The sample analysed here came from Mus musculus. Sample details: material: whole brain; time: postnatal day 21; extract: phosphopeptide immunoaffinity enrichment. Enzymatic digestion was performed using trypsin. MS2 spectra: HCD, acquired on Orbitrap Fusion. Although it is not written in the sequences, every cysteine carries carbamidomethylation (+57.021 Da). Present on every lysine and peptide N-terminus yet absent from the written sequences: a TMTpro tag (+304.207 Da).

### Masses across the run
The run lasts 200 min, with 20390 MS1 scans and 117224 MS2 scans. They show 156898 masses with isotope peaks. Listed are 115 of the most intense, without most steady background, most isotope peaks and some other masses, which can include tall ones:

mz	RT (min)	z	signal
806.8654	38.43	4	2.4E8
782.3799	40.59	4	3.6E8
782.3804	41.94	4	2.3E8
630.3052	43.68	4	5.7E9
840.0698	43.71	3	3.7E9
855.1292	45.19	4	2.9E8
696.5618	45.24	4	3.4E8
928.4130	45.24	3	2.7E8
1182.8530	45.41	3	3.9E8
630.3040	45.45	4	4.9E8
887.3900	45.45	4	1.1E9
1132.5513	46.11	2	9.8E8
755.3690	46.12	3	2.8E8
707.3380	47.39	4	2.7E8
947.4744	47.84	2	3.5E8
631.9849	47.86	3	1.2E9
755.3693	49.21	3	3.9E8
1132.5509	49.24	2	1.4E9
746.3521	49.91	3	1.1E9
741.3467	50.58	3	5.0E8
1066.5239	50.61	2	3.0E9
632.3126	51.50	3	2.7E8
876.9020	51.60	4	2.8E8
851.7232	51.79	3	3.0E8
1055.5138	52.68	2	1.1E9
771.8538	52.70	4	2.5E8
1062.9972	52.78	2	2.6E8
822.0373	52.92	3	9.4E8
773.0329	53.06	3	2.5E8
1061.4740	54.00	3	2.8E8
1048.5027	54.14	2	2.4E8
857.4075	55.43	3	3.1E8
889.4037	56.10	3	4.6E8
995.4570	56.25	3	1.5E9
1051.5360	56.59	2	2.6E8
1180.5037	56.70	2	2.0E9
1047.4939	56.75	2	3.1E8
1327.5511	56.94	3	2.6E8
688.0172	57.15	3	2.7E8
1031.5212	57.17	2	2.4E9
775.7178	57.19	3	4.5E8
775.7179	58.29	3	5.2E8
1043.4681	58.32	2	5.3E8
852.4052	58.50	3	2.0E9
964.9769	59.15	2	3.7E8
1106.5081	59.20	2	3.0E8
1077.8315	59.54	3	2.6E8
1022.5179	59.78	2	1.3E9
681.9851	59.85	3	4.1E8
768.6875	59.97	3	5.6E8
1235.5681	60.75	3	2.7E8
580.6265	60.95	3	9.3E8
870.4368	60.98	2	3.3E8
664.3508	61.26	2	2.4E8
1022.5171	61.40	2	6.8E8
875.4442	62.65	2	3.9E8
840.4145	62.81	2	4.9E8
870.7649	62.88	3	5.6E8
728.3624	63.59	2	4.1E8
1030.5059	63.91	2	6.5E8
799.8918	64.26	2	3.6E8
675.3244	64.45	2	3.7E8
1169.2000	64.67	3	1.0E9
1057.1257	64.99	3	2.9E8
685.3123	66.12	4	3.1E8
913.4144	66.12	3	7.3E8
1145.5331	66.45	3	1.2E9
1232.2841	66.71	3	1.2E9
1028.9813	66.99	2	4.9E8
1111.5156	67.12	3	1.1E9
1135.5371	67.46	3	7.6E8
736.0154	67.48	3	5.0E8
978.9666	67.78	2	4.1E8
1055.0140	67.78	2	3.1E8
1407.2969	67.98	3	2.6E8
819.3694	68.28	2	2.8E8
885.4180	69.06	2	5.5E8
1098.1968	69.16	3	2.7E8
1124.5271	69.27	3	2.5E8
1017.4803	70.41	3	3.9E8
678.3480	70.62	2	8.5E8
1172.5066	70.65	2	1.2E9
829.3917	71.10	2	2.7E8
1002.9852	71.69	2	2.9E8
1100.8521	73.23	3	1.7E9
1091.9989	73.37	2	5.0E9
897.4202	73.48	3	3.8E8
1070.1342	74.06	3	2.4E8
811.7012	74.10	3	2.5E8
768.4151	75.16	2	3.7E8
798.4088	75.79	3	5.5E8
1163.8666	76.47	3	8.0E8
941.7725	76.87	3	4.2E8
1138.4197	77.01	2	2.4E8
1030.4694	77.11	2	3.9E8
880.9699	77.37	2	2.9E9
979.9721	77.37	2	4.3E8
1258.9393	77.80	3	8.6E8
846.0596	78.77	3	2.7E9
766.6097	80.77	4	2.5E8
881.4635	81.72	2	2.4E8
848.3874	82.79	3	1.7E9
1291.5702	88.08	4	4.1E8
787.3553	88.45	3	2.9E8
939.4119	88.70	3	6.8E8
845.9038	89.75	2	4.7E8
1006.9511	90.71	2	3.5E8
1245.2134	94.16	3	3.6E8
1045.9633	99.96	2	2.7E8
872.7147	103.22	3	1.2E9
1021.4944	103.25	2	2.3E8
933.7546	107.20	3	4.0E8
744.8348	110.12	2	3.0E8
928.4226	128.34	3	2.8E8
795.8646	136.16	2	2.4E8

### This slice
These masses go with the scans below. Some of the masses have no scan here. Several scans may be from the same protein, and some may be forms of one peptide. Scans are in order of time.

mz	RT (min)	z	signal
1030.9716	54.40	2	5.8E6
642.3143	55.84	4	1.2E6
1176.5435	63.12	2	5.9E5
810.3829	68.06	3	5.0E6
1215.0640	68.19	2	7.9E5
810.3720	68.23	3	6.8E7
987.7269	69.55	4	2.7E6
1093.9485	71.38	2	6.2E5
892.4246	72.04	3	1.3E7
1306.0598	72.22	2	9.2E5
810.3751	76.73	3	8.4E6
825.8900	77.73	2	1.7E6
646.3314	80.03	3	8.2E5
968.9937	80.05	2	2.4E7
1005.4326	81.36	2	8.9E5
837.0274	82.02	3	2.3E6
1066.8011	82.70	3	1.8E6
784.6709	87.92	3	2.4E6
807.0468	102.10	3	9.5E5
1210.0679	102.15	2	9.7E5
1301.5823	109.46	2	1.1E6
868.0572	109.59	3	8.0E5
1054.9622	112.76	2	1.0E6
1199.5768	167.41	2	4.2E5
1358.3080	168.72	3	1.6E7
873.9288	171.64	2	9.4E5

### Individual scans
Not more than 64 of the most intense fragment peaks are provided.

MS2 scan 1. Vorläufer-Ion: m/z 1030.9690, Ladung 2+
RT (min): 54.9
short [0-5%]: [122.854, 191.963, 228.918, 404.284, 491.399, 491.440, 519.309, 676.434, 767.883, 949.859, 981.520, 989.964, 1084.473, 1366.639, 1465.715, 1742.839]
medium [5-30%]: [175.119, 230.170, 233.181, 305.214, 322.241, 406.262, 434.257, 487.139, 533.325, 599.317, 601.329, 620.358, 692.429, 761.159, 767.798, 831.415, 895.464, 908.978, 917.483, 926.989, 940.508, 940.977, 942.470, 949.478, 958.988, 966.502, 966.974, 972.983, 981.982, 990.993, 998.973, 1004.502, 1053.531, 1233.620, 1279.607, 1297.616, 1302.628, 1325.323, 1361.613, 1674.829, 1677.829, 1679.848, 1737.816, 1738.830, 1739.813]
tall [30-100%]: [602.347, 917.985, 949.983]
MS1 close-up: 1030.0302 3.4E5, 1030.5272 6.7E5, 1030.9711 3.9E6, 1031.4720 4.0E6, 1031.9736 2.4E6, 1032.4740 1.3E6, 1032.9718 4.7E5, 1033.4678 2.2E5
Interpretation: EVS[Phospho]PM[Oxidation]SAPNM[Oxidation]PSIER (confidence 0.85); or EVSPM[Oxidation]S[Phospho]APNM[Oxidation]PSIER (confidence 0.05)
Explained peaks under the best match: 175.119 = y1+ | 601.329 = y5+ | 1361.613 = y12+ | 434.257 = b1+ | 533.325 = b2+ | 895.464 = y8-CH4SO+ | 966.502 = y9-CH4SO+ | 1053.531 = y10-CH4SO+ | 1297.616 = y12-CH4SO+ | 602.347 = b3-H3PO4+ | 1004.502 = b7-H3PO4+ | 1084.473 = b7-H2O+ | 406.262 = a1+ | 981.982 = precursor-H3PO4++ | 998.973 = precursor-CH4SO++ | 305.214 = tag ion

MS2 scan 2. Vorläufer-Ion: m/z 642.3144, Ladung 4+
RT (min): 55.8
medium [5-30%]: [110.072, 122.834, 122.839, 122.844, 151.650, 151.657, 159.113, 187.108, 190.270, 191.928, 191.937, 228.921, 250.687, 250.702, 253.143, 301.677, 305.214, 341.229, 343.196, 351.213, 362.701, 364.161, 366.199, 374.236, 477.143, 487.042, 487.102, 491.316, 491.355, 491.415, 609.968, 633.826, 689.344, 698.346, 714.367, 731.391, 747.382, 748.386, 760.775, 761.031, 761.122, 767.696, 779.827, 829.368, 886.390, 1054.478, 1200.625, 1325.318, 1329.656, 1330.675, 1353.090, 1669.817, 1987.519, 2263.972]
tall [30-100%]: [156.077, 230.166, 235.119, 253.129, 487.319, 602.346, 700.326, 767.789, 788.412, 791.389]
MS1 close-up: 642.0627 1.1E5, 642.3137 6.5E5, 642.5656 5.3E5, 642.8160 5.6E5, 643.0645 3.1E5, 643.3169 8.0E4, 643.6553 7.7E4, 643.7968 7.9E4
Interpretation: S[Phospho]LDEGVSVEGEKEHEPH (confidence 0.99)
Explained peaks: 156.077 = y1+ | 253.129 = y2+ | 633.826 = y8++ | 698.346 = y9++ | 791.389 = y11++ | 700.326 = b3+ | 829.368 = b4+ | 886.390 = b5+ | 235.119 = y2-H2O+ | 364.161 = y3-H2O+ | 689.344 = y9-H2O++ | 487.319 = b2-H3PO4+ | 602.346 = b3-H3PO4+ | 731.391 = b4-H3PO4+ | 788.412 = b5-H3PO4+ | 1054.478 = b7-H2O+ | 159.113 = internal VS-CO | 187.108 = internal VS | 343.196 = internal GVSV | 110.072 = imm. H | 305.214 = tag ion

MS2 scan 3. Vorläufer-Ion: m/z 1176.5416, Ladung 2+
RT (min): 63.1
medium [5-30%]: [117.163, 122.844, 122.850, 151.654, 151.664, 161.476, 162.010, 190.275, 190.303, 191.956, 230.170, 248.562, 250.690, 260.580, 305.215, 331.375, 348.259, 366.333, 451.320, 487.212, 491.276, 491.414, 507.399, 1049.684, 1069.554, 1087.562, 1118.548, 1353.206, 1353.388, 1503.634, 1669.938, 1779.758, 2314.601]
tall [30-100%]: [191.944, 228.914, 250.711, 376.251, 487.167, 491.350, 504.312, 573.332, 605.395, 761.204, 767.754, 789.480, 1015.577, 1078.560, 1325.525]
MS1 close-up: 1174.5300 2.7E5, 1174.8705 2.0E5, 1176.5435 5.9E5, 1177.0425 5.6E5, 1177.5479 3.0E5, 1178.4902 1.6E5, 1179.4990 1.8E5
Interpretation: AQS[Phospho]PSS[Phospho]GEEPEPSPGK (confidence 0.45); or AQS[Phospho]PS[Phospho]SGEEPEPSPGK (confidence 0.40)
Explained peaks under the best match: 451.320 = y1+ | 605.395 = y3+ | 789.480 = y5+ | 1015.577 = y7+ | 376.251 = b1+ | 504.312 = b2+ | 573.332 = b3-H3PO4+ | 348.259 = a1+ | 305.215 = tag ion

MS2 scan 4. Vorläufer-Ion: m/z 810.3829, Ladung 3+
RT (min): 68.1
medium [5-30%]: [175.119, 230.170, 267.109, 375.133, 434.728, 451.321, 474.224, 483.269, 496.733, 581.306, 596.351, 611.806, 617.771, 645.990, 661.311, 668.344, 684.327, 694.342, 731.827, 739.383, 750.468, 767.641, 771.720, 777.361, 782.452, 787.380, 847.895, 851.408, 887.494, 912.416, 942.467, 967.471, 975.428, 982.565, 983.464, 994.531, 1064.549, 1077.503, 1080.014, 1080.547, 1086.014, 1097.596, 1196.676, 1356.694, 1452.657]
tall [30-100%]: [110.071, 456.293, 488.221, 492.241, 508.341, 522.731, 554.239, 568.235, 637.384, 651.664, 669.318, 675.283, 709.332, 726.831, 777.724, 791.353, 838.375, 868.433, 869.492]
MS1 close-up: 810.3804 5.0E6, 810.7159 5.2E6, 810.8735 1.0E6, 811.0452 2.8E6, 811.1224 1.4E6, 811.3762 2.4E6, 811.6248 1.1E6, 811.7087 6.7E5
Interpretation: DSSDEHCVDISSVGT[Phospho]PLAR (confidence 0.85)
Explained peaks: 175.119 = y1+ | 456.293 = y4+ | 1080.547 = y10+ | 709.332 = b4+ | 838.375 = b5+ | 975.428 = b6+ | 488.221 = b6++ | 568.235 = b7++ | 617.771 = b8++ | 675.283 = b9++ | 731.827 = b10++ | 596.351 = y6-H3PO4+ | 782.452 = y8-H3PO4+ | 869.492 = y9-H3PO4+ | 982.565 = y10-H3PO4+ | 1097.596 = y11-H3PO4+ | 1356.694 = y13-H3PO4+ | 267.109 = internal EH | 375.133 = internal CVD | 110.071 = imm. H

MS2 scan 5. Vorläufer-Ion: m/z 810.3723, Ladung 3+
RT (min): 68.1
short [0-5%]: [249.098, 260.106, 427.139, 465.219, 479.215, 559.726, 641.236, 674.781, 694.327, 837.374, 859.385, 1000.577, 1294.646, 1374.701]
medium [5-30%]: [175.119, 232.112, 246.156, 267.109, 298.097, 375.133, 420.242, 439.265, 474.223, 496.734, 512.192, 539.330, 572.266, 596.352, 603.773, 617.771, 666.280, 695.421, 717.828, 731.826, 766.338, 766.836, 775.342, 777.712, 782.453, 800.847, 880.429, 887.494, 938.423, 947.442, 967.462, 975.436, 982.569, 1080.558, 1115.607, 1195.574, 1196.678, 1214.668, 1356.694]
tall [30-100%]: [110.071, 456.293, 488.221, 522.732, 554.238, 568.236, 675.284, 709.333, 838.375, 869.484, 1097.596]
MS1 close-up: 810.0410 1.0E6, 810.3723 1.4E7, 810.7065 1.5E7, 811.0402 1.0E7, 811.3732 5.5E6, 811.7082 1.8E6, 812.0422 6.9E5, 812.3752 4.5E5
Same precursor as scan 4 and at about the same time. Shared peaks include that scan's b6+, b6++, b7++, b8++, b9++, b10++, y1+ and y4+.
Interpretation: DSSDEHCVDISSVGT[Phospho]PLAR (confidence 0.99)
Explained peaks: 175.119 = y1+ | 246.156 = y2+ | 456.293 = y4+ | 694.327 = y6+ | 880.429 = y8+ | 967.462 = y9+ | 1195.574 = y11+ | 1294.646 = y12+ | 420.242 = b1+ | 709.333 = b4+ | 838.375 = b5+ | 975.436 = b6+ | 488.221 = b6++ | 568.236 = b7++ | 617.771 = b8++ | 675.284 = b9++ | 731.826 = b10++ | 775.342 = b11++ | 439.265 = y4-NH3+ | 539.330 = y5-H3PO4+ | 596.352 = y6-H3PO4+ | 695.421 = y7-H3PO4+ | 782.453 = y8-H3PO4+ | 869.484 = y9-H3PO4+ | 982.569 = y10-H3PO4+ | 1097.596 = y11-H3PO4+ | 1356.694 = y13-H3PO4+ | 479.215 = b6-H2O++ | 666.280 = b9-H2O++ | 766.338 = b11-H2O++ | 859.385 = b13-H2O++ | 938.423 = b15-H3PO4++ | 947.442 = a6+ | 777.712 = precursor-H3PO4+++ | 232.112 = internal CV-CO | 249.098 = internal EH-H2O | 260.106 = internal CV | 267.109 = internal EH | 298.097 = internal HC | 375.133 = internal CVD | 427.139 = internal EHC | 512.192 = internal HCVD | 110.071 = imm. H | 766.836 = b11-H2O++ isotope

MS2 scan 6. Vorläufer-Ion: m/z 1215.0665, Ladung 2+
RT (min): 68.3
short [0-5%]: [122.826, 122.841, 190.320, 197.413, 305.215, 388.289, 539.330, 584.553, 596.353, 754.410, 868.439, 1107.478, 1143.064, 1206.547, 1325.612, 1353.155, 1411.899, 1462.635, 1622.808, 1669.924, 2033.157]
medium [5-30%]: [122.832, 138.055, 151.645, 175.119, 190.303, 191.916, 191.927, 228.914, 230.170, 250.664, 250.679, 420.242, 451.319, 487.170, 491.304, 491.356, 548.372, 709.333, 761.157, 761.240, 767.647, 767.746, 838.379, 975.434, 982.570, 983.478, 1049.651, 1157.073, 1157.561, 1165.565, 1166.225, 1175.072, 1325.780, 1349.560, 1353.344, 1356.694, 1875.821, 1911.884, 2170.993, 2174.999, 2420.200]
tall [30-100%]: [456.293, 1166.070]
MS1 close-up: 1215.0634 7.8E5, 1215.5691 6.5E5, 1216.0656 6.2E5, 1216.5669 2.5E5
Same neutral mass as scan 4, in a different charge state and at about the same time. The peaks in common include that scan's b4+, b5+, b6+, y1+ and y4+.
Interpretation: DSSDEHCVDISSVGT[Phospho]PLAR (confidence 0.90)
Explained peaks: 175.119 = y1+ | 456.293 = y4+ | 420.242 = b1+ | 709.333 = b4+ | 838.379 = b5+ | 975.434 = b6+ | 1349.560 = b9+ | 1462.635 = b10+ | 539.330 = y5-H3PO4+ | 596.353 = y6-H3PO4+ | 982.570 = y10-H3PO4+ | 1356.694 = y13-H3PO4+ | 1622.808 = y15-H3PO4+ | 1911.884 = y18-H3PO4+ | 1875.821 = b15-H3PO4+ | 1166.070 = precursor-H3PO4++ | 1206.547 = precursor-NH3++ | 305.215 = tag ion

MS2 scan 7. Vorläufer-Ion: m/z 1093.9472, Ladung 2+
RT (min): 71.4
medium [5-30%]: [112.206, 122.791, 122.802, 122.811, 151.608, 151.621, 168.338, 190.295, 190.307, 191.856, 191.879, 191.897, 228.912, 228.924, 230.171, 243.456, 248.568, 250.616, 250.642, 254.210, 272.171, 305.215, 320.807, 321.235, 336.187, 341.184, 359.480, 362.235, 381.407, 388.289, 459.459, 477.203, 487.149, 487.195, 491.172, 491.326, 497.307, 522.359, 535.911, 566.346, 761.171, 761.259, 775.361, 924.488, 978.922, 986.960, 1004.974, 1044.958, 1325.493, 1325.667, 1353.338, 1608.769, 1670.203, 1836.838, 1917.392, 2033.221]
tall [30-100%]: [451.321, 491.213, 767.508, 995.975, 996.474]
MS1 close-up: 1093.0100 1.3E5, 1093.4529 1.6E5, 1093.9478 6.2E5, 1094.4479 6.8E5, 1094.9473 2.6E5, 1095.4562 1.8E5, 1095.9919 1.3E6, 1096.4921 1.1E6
Interpretation: GY[Phospho]S[Phospho]CDSESGVDDK (confidence 0.20); or GY[Phospho]SCDS[Phospho]ESGVDDK (confidence 0.20); or GYS[Phospho]CDS[Phospho]ESGVDDK (confidence 0.15)
Explained peaks under the best match: 451.321 = y1+ | 566.346 = y2+ | 924.488 = y6+ | 362.235 = b1+ | 1044.958 = precursor-H3PO4++ | 305.215 = tag ion

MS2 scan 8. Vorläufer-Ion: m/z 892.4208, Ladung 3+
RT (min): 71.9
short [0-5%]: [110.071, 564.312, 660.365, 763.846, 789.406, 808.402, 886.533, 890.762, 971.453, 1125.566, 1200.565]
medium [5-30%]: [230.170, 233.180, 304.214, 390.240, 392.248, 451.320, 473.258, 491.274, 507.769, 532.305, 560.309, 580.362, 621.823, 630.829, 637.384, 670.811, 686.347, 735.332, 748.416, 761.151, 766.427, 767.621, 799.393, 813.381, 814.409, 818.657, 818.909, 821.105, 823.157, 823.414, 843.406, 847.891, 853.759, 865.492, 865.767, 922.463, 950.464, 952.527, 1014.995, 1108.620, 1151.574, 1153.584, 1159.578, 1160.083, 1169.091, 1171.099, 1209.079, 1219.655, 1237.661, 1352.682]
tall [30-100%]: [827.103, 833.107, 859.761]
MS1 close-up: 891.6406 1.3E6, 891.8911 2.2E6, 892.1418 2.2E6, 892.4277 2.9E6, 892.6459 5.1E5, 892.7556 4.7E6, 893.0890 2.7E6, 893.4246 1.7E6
Interpretation: SAS[Phospho]QERS[Phospho]LDEGVSVEGEK (confidence 0.90); or S[Phospho]ASQERS[Phospho]LDEGVSVEGEK (confidence 0.10)
Explained peaks under the best match: 451.320 = y1+ | 580.362 = y2+ | 637.384 = y3+ | 766.427 = y4+ | 865.492 = y5+ | 952.527 = y6+ | 1108.620 = y8+ | 1237.661 = y9+ | 1352.682 = y10+ | 392.248 = b1+ | 748.416 = y4-H2O+ | 1219.655 = y9-H2O+ | 532.305 = b3-H3PO4+ | 660.365 = b4-H3PO4+ | 789.406 = b5-H3PO4+ | 473.258 = b6-H3PO4++ | 670.811 = b9-H3PO4++ | 735.332 = b10-H3PO4++ | 763.846 = b11-H3PO4++ | 813.381 = b12-H3PO4++ | 859.761 = precursor-H3PO4+++

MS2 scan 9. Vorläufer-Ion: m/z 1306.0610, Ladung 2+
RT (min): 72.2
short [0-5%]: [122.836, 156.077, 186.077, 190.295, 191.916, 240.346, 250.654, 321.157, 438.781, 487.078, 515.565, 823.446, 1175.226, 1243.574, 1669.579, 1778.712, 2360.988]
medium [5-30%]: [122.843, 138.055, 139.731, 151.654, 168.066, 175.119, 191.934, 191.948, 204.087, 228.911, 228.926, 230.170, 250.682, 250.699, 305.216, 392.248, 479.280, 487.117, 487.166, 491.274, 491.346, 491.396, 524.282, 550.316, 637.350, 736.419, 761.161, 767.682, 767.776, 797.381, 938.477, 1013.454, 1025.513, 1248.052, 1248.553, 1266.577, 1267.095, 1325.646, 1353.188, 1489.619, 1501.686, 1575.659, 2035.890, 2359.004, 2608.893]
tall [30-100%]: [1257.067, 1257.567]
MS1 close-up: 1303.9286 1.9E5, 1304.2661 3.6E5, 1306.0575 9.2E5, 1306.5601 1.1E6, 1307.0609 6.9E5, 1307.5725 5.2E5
Interpretation: SSASVSDSS[Phospho]GFSDSESADSVYR (confidence 0.60); or SSASVSDSSGFS[Phospho]DSESADSVYR (confidence 0.30); or SSASVSDS[Phospho]SGFSDSESADSVYR (confidence 0.05)
Explained peaks under the best match: 175.119 = y1+ | 524.282 = y4+ | 797.381 = y7+ | 1013.454 = y9+ | 392.248 = b1+ | 479.280 = b2+ | 550.316 = b3+ | 637.350 = b4+ | 736.419 = b5+ | 823.446 = b6+ | 938.477 = b7+ | 1025.513 = b8+ | 321.157 = y2-NH3+ | 1575.659 = y15-H3PO4+ | 1257.067 = precursor-H3PO4++ | 305.216 = tag ion | 1257.567 = precursor-H3PO4++ isotope

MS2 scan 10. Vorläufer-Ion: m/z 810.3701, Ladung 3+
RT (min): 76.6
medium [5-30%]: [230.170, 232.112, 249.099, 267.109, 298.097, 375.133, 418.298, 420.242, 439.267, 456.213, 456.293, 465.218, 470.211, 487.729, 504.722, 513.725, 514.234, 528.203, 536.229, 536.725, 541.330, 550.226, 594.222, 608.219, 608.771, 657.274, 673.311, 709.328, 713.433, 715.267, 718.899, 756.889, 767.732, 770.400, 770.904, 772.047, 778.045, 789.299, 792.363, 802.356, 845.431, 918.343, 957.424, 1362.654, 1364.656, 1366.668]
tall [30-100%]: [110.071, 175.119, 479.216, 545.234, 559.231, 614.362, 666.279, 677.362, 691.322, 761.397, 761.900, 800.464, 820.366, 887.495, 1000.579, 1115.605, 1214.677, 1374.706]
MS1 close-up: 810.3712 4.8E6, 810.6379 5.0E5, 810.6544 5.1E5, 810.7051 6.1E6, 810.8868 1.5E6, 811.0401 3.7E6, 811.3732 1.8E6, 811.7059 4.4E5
The same precursor as scan 5, but 9 min later. A modification may sit on another residue here, which would move the fragments between the two sites. Shared peaks include that scan's b1+, y1+ and y4+.
Interpretation: DS[Phospho]SDEHCVDISSVGTPLAR (confidence 0.60); or DSS[Phospho]DEHCVDISSVGTPLAR (confidence 0.40)
Explained peaks under the best match: 175.119 = y1+ | 456.293 = y4+ | 614.362 = y6+ | 713.433 = y7+ | 800.464 = y8+ | 887.495 = y9+ | 1000.579 = y10+ | 1115.605 = y11+ | 1214.677 = y12+ | 1374.706 = y13+ | 420.242 = b1+ | 789.299 = b4+ | 918.343 = b5+ | 528.203 = b6++ | 608.219 = b7++ | 715.267 = b9++ | 439.267 = y4-NH3+ | 691.322 = b4-H3PO4+ | 820.366 = b5-H3PO4+ | 957.424 = b6-H3PO4+ | 479.216 = b6-H3PO4++ | 559.231 = b7-H3PO4++ | 608.771 = b8-H3PO4++ | 666.279 = b9-H3PO4++ | 249.099 = internal EH-H2O | 267.109 = internal EH | 298.097 = internal HC | 375.133 = internal CVD | 110.071 = imm. H

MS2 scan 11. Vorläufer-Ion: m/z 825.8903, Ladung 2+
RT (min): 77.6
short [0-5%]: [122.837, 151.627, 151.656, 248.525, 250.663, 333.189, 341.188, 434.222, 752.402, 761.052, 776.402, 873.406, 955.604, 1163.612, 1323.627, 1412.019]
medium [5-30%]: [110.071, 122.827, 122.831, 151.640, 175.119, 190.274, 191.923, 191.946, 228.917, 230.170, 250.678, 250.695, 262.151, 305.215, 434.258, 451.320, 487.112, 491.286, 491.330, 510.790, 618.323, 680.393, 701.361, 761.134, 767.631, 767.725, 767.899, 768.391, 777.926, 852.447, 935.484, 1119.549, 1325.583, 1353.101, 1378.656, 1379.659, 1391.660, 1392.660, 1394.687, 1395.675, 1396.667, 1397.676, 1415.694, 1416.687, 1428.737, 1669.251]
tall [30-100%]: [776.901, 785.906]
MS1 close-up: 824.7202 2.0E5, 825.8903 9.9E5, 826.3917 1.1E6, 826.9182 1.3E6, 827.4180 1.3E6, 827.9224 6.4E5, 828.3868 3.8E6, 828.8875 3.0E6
Interpretation: EVFGDT[Phospho]LNESR (confidence 0.99)
Explained peaks: 175.119 = y1+ | 262.151 = y2+ | 618.323 = y5+ | 434.258 = b1+ | 680.393 = b3+ | 852.447 = b5+ | 701.361 = y6-H3PO4+ | 873.406 = y8-H3PO4+ | 1119.549 = y10-H3PO4+ | 935.484 = b6-H3PO4+ | 776.901 = precursor-H3PO4++ | 305.215 = tag ion

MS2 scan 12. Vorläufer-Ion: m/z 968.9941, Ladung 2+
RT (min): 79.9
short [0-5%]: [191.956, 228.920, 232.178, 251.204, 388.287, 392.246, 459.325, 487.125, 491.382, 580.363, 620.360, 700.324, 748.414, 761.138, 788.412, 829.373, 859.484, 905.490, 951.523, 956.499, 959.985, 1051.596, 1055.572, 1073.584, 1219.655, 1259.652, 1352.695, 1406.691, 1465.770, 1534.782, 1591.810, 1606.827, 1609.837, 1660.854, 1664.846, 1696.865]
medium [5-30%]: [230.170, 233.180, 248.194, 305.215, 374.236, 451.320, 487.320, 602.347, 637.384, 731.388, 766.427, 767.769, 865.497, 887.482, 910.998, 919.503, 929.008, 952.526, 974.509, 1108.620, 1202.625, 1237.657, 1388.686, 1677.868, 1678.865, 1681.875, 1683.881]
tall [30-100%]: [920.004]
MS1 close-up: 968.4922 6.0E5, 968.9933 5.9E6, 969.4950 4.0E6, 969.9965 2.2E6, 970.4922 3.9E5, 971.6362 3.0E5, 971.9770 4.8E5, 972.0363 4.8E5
Against scan 8, the neutral mass is about 738.27 Da lighter. The peaks in common include scan 8's y2+, y3+, y4+, y5+, y6+, y8+, y9+ and y10+.
Interpretation: S[Phospho]LDEGVSVEGEK (confidence 0.99)
Explained peaks: 451.320 = y1+ | 580.363 = y2+ | 637.384 = y3+ | 766.427 = y4+ | 865.497 = y5+ | 952.526 = y6+ | 1051.596 = y7+ | 1108.620 = y8+ | 1237.657 = y9+ | 1352.695 = y10+ | 1465.770 = y11+ | 700.324 = b3+ | 829.373 = b4+ | 620.360 = y3-NH3+ | 748.414 = y4-H2O+ | 1219.655 = y9-H2O+ | 487.320 = b2-H3PO4+ | 602.347 = b3-H3PO4+ | 731.388 = b4-H3PO4+ | 788.412 = b5-H3PO4+ | 887.482 = b6-H3PO4+ | 974.509 = b7-H3PO4+ | 1073.584 = b8-H3PO4+ | 1202.625 = b9-H3PO4+ | 1259.652 = b10-H3PO4+ | 1388.686 = b11-H3PO4+ | 920.004 = precursor-H3PO4++ | 959.985 = precursor-H2O++ | 305.215 = tag ion

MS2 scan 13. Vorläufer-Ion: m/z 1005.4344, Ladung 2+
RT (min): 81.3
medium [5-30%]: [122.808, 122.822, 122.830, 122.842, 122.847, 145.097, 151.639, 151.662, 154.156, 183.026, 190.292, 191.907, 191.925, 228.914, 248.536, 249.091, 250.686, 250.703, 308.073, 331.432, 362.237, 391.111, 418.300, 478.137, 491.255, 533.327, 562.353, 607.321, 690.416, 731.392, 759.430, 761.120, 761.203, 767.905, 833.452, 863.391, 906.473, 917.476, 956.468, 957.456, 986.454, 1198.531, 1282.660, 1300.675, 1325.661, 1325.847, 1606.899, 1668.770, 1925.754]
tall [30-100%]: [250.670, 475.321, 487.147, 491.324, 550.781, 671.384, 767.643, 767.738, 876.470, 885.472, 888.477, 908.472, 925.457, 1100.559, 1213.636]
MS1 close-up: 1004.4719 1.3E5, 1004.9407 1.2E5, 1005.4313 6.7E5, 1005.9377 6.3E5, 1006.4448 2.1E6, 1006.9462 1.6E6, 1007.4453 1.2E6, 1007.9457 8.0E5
Interpretation: GISQS[Phospho]EPDLSCM[Oxidation]TAN (confidence 0.99)
Explained peaks: 362.237 = b1+ | 475.321 = b2+ | 562.353 = b3+ | 690.416 = b4+ | 986.454 = b6+ | 1198.531 = b8+ | 759.430 = b5-H3PO4+ | 888.477 = b6-H3PO4+ | 1100.559 = b8-H3PO4+ | 1213.636 = b9-H3PO4+ | 1300.675 = b10-H3PO4+

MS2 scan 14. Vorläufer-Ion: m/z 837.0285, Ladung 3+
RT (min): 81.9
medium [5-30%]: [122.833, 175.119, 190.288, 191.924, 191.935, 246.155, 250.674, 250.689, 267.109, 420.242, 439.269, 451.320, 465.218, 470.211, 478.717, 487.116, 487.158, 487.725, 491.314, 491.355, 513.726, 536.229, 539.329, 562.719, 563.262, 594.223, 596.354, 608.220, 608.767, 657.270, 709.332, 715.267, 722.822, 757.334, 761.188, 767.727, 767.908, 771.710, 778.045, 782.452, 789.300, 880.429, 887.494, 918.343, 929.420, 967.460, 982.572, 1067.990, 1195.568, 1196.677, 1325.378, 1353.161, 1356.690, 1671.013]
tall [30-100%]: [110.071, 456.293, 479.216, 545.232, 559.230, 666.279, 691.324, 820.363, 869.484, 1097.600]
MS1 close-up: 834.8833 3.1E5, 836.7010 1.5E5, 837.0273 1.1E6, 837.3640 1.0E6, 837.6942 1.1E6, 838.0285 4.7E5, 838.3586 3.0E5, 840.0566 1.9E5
Compared with scan 4, the neutral mass is about 79.94 Da heavier. Recurring here: scan 4's y1+ and y4+. Moved by the same mass, divided by the ion's charge: scan 4's b9++ to 715.267.
Interpretation: DS[Phospho]SDEHCVDISSVGT[Phospho]PLAR (confidence 0.55); or DSS[Phospho]DEHCVDISSVGT[Phospho]PLAR (confidence 0.40)
Explained peaks under the best match: 175.119 = y1+ | 246.155 = y2+ | 456.293 = y4+ | 880.429 = y8+ | 967.460 = y9+ | 1195.568 = y11+ | 420.242 = b1+ | 789.300 = b4+ | 918.343 = b5+ | 608.220 = b7++ | 715.267 = b9++ | 439.269 = y4-NH3+ | 539.329 = y5-H3PO4+ | 596.354 = y6-H3PO4+ | 782.452 = y8-H3PO4+ | 869.484 = y9-H3PO4+ | 982.572 = y10-H3PO4+ | 1097.600 = y11-H3PO4+ | 1356.690 = y13-H3PO4+ | 691.324 = b4-H3PO4+ | 820.363 = b5-H3PO4+ | 479.216 = b6-H3PO4++ | 559.230 = b7-H3PO4++ | 608.767 = b8-H3PO4++ | 666.279 = b9-H3PO4++ | 722.822 = b10-H3PO4++ | 267.109 = internal EH | 110.071 = imm. H

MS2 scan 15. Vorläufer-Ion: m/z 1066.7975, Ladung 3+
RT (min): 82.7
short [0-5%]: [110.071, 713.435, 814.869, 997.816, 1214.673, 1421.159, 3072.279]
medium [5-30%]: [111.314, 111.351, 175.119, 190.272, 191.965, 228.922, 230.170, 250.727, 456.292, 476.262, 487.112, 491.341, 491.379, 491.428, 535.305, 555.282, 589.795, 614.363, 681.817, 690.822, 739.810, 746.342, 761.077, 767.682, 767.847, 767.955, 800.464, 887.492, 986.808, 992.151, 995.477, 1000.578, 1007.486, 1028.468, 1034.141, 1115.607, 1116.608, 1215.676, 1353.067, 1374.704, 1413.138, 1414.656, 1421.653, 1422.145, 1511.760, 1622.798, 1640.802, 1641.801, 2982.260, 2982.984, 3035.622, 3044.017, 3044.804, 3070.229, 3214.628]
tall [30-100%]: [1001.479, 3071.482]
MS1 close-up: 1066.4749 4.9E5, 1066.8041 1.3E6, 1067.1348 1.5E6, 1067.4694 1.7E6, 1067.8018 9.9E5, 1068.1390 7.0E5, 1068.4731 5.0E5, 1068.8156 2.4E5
Interpretation: TEAMTRDS[Phospho]S[Phospho]DEHCVDISSVGTPLAR (confidence 0.95)
Explained peaks: 175.119 = y1+ | 456.292 = y4+ | 614.363 = y6+ | 713.435 = y7+ | 800.464 = y8+ | 887.492 = y9+ | 1000.578 = y10+ | 1115.607 = y11+ | 1214.673 = y12+ | 1374.704 = y13+ | 1511.760 = y14+ | 1640.802 = y15+ | 535.305 = b2+ | 555.282 = b7++ | 1622.798 = y15-H2O+ | 589.795 = b8-H3PO4++ | 1034.141 = precursor-H3PO4+++ | 110.071 = imm. H | 1116.608 = y11+ isotope | 1215.676 = y12+ isotope | 1641.801 = y15+ isotope

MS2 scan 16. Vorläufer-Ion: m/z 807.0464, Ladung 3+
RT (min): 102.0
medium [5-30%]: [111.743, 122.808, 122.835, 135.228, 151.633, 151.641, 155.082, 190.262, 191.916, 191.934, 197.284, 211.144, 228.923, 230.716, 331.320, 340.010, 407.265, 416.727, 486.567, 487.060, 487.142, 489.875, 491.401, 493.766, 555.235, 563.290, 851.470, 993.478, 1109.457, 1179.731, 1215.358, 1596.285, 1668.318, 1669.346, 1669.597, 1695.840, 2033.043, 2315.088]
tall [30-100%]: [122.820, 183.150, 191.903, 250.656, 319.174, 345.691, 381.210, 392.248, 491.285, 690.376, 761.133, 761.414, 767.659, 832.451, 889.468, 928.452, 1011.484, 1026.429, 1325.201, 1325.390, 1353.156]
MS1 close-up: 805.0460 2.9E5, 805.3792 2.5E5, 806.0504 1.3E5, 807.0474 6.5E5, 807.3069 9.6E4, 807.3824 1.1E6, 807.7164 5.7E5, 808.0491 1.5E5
Interpretation: SPSGGAAGPLLT[Phospho]PSQS[Phospho]LDGSR (confidence 0.65); or SPSGGAAGPLLT[Phospho]PS[Phospho]QSLDGSR (confidence 0.25)
Explained peaks under the best match: 319.174 = y3+ | 1026.429 = y9+ | 392.248 = b1+ | 690.376 = b5+ | 761.414 = b6+ | 832.451 = b7+ | 889.468 = b8+ | 928.452 = y9-H3PO4+ | 1109.457 = y10-H3PO4+ | 555.235 = y10-H3PO4++

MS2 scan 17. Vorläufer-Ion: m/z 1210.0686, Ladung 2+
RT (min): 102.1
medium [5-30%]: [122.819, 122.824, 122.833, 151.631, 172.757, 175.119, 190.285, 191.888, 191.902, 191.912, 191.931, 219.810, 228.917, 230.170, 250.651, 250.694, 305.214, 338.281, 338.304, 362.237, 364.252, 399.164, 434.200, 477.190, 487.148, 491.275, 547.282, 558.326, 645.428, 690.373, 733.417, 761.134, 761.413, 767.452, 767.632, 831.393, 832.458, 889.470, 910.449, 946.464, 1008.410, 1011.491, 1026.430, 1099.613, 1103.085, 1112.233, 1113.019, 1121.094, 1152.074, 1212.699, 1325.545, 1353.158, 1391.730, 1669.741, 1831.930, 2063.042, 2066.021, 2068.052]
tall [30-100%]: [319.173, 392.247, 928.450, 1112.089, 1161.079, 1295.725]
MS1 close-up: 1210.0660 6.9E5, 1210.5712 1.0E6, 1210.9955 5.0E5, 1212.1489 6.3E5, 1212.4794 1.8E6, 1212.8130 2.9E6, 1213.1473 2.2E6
Interpretation: SPSGGAAGPLLT[Phospho]PSQS[Phospho]LDGSR (confidence 0.80); or SPSGGAAGPLLT[Phospho]PS[Phospho]QSLDGSR (confidence 0.20)
Explained peaks under the best match: 175.119 = y1+ | 319.173 = y3+ | 434.200 = y4+ | 547.282 = y5+ | 1026.430 = y9+ | 392.247 = b1+ | 690.373 = b5+ | 761.413 = b6+ | 832.458 = b7+ | 889.470 = b8+ | 1099.613 = b10+ | 1212.699 = b11+ | 831.393 = y8-H3PO4+ | 928.450 = y9-H3PO4+ | 1008.410 = y9-H2O+ | 558.326 = b3-H2O+ | 1295.725 = b12-H3PO4+ | 364.252 = a1+ | 733.417 = a6+ | 1161.079 = precursor-H3PO4++ | 305.214 = tag ion

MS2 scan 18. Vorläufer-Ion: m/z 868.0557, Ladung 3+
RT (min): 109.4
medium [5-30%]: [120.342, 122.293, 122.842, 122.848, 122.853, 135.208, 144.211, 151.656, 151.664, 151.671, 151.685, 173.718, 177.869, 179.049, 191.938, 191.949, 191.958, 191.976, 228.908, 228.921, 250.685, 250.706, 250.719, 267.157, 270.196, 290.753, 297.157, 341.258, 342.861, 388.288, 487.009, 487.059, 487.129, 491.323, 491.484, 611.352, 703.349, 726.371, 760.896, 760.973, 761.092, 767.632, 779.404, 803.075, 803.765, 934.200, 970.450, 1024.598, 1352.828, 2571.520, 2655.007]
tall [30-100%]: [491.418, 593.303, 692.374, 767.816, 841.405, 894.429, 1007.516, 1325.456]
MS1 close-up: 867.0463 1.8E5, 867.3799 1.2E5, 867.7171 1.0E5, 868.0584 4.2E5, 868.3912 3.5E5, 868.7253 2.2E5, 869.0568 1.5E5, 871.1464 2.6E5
Interpretation: CGAVSDLLS[Phospho]DTEEDDKC (confidence 0.60); or CGAVSDLLSDT[Phospho]EEDDKC (confidence 0.35)
Explained peaks under the best match: 179.049 = y1+ | 611.352 = y2+ | 726.371 = y3+ | 841.405 = y4+ | 970.450 = y5+ | 593.303 = b3+ | 692.374 = b4+ | 779.404 = b5+ | 894.429 = b6+ | 1007.516 = b7+

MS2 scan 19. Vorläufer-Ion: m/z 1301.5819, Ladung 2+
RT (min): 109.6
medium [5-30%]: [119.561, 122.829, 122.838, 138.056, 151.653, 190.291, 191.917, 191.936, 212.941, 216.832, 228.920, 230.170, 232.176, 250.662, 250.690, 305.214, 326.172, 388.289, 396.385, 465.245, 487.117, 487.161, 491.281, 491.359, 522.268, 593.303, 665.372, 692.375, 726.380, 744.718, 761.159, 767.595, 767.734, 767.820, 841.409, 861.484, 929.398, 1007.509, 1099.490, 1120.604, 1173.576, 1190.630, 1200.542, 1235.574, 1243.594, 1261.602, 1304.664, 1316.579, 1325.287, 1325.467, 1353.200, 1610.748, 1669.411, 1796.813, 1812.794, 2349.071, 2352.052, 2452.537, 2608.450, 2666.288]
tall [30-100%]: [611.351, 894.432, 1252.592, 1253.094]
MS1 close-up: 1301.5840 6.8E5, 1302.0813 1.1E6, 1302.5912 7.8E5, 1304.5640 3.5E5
Interpretation: CGAVSDLLS[Phospho]DTEEDDKC (confidence 0.98)
Explained peaks: 611.351 = y2+ | 726.380 = y3+ | 841.409 = y4+ | 1099.490 = y6+ | 1200.542 = y7+ | 465.245 = b1+ | 522.268 = b2+ | 593.303 = b3+ | 692.375 = b4+ | 894.432 = b6+ | 1007.509 = b7+ | 1120.604 = b8+ | 1610.748 = y11-H3PO4+ | 1304.664 = b10-H3PO4+ | 1252.592 = precursor-H3PO4++ | 305.214 = tag ion | 1253.094 = precursor-H3PO4++ isotope

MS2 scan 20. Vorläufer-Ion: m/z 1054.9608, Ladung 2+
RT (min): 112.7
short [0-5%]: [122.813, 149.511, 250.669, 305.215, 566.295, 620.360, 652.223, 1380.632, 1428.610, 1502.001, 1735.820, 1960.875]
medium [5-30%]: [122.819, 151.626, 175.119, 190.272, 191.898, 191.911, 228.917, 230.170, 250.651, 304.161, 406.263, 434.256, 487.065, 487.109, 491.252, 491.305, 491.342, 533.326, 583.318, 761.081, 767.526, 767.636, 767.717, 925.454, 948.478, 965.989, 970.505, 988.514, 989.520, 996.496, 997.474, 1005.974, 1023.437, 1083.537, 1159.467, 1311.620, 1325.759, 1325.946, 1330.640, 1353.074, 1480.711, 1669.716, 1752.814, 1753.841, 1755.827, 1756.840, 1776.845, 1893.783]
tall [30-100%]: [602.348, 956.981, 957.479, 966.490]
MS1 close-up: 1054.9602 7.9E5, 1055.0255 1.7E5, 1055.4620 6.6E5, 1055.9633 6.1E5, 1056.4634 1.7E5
Relative to scan 1, the neutral mass is about 47.98 Da heavier. Shared peaks include that scan's b1+, b2+ and y1+.
Interpretation: EVS[Phospho]PMSAPNMPS[Phospho]IER (confidence 0.98)
Explained peaks: 175.119 = y1+ | 304.161 = y2+ | 1023.437 = y8+ | 434.256 = b1+ | 533.326 = b2+ | 1428.610 = b10+ | 583.318 = y5-H3PO4+ | 925.454 = y8-H3PO4+ | 996.496 = y9-H3PO4+ | 1311.620 = y12-H3PO4+ | 602.348 = b3-H3PO4+ | 988.514 = b7-H3PO4+ | 1330.640 = b10-H3PO4+ | 406.263 = a1+ | 1005.974 = precursor-H3PO4++ | 305.215 = tag ion | 989.520 = b7-H3PO4+ isotope

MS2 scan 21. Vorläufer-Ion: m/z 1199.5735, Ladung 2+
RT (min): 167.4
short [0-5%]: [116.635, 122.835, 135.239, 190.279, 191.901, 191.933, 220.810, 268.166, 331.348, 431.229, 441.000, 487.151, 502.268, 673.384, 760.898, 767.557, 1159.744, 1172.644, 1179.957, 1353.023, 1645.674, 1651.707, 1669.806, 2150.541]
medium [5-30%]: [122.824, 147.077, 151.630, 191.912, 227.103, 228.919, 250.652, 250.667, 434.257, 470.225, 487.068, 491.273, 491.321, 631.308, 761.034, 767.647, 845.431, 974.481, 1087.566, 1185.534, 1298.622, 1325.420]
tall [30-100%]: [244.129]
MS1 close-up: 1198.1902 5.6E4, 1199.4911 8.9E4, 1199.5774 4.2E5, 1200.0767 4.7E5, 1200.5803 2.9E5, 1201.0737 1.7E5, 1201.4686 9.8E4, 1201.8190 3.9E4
Interpretation: EGS[Phospho]LGDELLPLGYAEPEPQ (confidence 0.99)
Explained peaks: 147.077 = y1+ | 244.129 = y2+ | 470.225 = y4+ | 434.257 = b1+ | 491.273 = b2+ | 1185.534 = b8+ | 1298.622 = b9+ | 227.103 = y2-NH3+ | 673.384 = b4-H3PO4+ | 845.431 = b6-H3PO4+ | 974.481 = b7-H3PO4+ | 1087.566 = b8-H3PO4+ | 268.166 = internal PLG | 431.229 = internal PLGY | 502.268 = internal PLGYA | 631.308 = internal PLGYAE

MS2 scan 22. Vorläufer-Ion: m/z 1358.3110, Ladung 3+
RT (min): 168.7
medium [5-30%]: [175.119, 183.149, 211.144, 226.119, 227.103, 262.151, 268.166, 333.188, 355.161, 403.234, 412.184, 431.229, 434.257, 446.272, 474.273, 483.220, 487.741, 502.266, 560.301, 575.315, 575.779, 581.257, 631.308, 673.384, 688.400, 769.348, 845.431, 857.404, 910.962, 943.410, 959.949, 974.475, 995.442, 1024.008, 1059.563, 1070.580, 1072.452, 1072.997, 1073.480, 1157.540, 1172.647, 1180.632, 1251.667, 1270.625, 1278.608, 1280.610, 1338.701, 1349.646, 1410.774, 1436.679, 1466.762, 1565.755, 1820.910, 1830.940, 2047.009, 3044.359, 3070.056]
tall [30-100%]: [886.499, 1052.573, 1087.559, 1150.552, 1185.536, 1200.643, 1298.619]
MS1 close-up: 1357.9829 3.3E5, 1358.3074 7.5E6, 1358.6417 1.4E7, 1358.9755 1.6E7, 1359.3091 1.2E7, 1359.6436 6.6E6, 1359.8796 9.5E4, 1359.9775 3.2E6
Relative to scan 21, this peptide measures about 1674.78 Da heavier. Recurring here: that scan's b1+, b8+ and b9+.
Interpretation: EGS[Phospho]LGDELLPLGYAEPEPQEGASAGAPS[Phospho]PTLELASR (confidence 0.99)
Explained peaks: 175.119 = y1+ | 262.151 = y2+ | 333.188 = y3+ | 446.272 = y4+ | 575.315 = y5+ | 688.400 = y6+ | 886.499 = y8+ | 1150.552 = y10+ | 575.779 = y10++ | 1278.608 = y12+ | 1349.646 = y13+ | 1436.679 = y14+ | 959.949 = y19++ | 1072.997 = y21++ | 434.257 = b1+ | 943.410 = b6+ | 1072.452 = b7+ | 1185.536 = b8+ | 1298.619 = b9+ | 1052.573 = y10-H3PO4+ | 1180.632 = y12-H3PO4+ | 1251.667 = y13-H3PO4+ | 1338.701 = y14-H3PO4+ | 1466.762 = y16-H3PO4+ | 1820.910 = y19-H3PO4+ | 910.962 = y19-H3PO4++ | 2047.009 = y21-H3PO4+ | 1024.008 = y21-H3PO4++ | 560.301 = b3-H3PO4+ | 673.384 = b4-H3PO4+ | 845.431 = b6-H3PO4+ | 974.475 = b7-H3PO4+ | 1087.559 = b8-H3PO4+ | 1200.643 = b9-H3PO4+ | 1280.610 = b9-H2O+ | 1410.774 = b11-H3PO4+ | 1830.940 = b15-H3PO4+ | 1157.540 = a8+ | 1270.625 = a9+ | 183.149 = internal LP-CO | 211.144 = internal LP | 226.119 = internal PQ | 227.103 = internal EP | 268.166 = internal PLG | 355.161 = internal EPQ | 412.184 = internal PQEG | 431.229 = internal PLGY | 483.220 = internal PQEGA | 502.266 = internal PLGYA | 581.257 = internal PEPQE | 631.308 = internal PLGYAE

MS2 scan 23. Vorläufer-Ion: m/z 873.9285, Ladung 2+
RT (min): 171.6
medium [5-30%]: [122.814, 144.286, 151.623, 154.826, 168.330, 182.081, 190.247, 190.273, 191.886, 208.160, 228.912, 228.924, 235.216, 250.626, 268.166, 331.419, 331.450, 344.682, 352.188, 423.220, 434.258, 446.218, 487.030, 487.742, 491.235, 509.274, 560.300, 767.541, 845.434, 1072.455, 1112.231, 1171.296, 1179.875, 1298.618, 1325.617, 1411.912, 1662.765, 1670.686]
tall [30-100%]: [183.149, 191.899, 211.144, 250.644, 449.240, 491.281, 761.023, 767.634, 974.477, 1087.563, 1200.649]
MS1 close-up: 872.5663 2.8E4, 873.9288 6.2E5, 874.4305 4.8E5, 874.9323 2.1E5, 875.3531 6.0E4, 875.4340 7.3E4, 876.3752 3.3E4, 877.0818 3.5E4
Relative to scan 21, the neutral mass is about 651.29 Da lighter. Recurring here: scan 21's b1+, b2+ and b9+.
Interpretation: EGS[Phospho]LGDELLPLGY (confidence 0.99)
Explained peaks: 182.081 = y1+ | 352.188 = y3+ | 449.240 = y4+ | 434.258 = b1+ | 491.281 = b2+ | 1072.455 = b7+ | 1298.618 = b9+ | 560.300 = b3-H3PO4+ | 845.434 = b6-H3PO4+ | 974.477 = b7-H3PO4+ | 1087.563 = b8-H3PO4+ | 1200.649 = b9-H3PO4+ | 268.166 = internal PLG

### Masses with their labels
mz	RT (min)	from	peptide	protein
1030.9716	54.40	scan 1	EVS[Phospho]PM[Oxidation]SAPNM[Oxidation]PSIER (site uncertain)	Cacna1e
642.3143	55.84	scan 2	S[Phospho]LDEGVSVEGEKEHEPH	Cacna1e
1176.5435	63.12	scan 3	AQS[Phospho]PSS[Phospho]GEEPEPSPGK (site uncertain)	Fbrsl1
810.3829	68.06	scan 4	DSSDEHCVDISSVGT[Phospho]PLAR	Cacna1e
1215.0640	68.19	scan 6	DSSDEHCVDISSVGT[Phospho]PLAR	Cacna1e
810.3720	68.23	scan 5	DSSDEHCVDISSVGT[Phospho]PLAR	Cacna1e
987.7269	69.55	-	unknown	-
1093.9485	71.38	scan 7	GY[Phospho]S[Phospho]CDSESGVDDK (only a guess)	Fbrsl1, if the peptide is right
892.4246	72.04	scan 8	SAS[Phospho]QERS[Phospho]LDEGVSVEGEK (site uncertain)	Cacna1e
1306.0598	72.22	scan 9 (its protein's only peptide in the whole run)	SSASVSDSS[Phospho]GFSDSESADSVYR (site uncertain)	Rgcc (rests on one peptide)
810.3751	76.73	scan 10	DS[Phospho]SDEHCVDISSVGTPLAR (site uncertain)	Cacna1e
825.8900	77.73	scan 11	EVFGDT[Phospho]LNESR	Kctd12 (or a close relative)
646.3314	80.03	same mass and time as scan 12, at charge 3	S[Phospho]LDEGVSVEGEK	Cacna1e
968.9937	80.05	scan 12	S[Phospho]LDEGVSVEGEK	Cacna1e
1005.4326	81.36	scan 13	GISQS[Phospho]EPDLSCM[Oxidation]TAN	Cacna1e
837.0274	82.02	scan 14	DS[Phospho]SDEHCVDISSVGT[Phospho]PLAR (site uncertain)	Cacna1e
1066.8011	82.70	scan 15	TEAMTRDS[Phospho]S[Phospho]DEHCVDISSVGTPLAR	Cacna1e
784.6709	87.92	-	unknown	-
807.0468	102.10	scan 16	SPSGGAAGPLLT[Phospho]PSQS[Phospho]LDGSR (site uncertain)	Kctd12
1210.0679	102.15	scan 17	SPSGGAAGPLLT[Phospho]PSQS[Phospho]LDGSR (site uncertain)	Kctd12
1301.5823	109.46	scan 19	CGAVSDLLS[Phospho]DTEEDDKC	Cacna1e
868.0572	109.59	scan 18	CGAVSDLLS[Phospho]DTEEDDKC (site uncertain)	Cacna1e
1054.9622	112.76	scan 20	EVS[Phospho]PMSAPNMPS[Phospho]IER	Cacna1e
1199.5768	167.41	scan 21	EGS[Phospho]LGDELLPLGYAEPEPQ	Kctd12
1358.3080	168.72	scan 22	EGS[Phospho]LGDELLPLGYAEPEPQEGASAGAPS[Phospho]PTLELASR	Kctd12
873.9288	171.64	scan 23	EGS[Phospho]LGDELLPLGY	Kctd12

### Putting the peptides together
- Scans 1, 2, 4, 5, 6, 8, 10, 12, 13, 14, 15, 18, 19 and 20: 8 peptides of Voltage-dependent R-type calcium channel subunit alpha-1E (Cacna1e, Q61290). These scans cover residues 421-445, 735-749, 942-964, 1047-1061 and 2256-2272 of its 2272 residues.
- Scans 11, 16, 17, 21, 22 and 23: 5 peptides of BTB/POZ domain-containing protein KCTD12 (Kctd12, Q6WVG3). These scans cover residues 151-207 and 249-259 of its 327 residues. 1 of the peptides could also come from a close relative.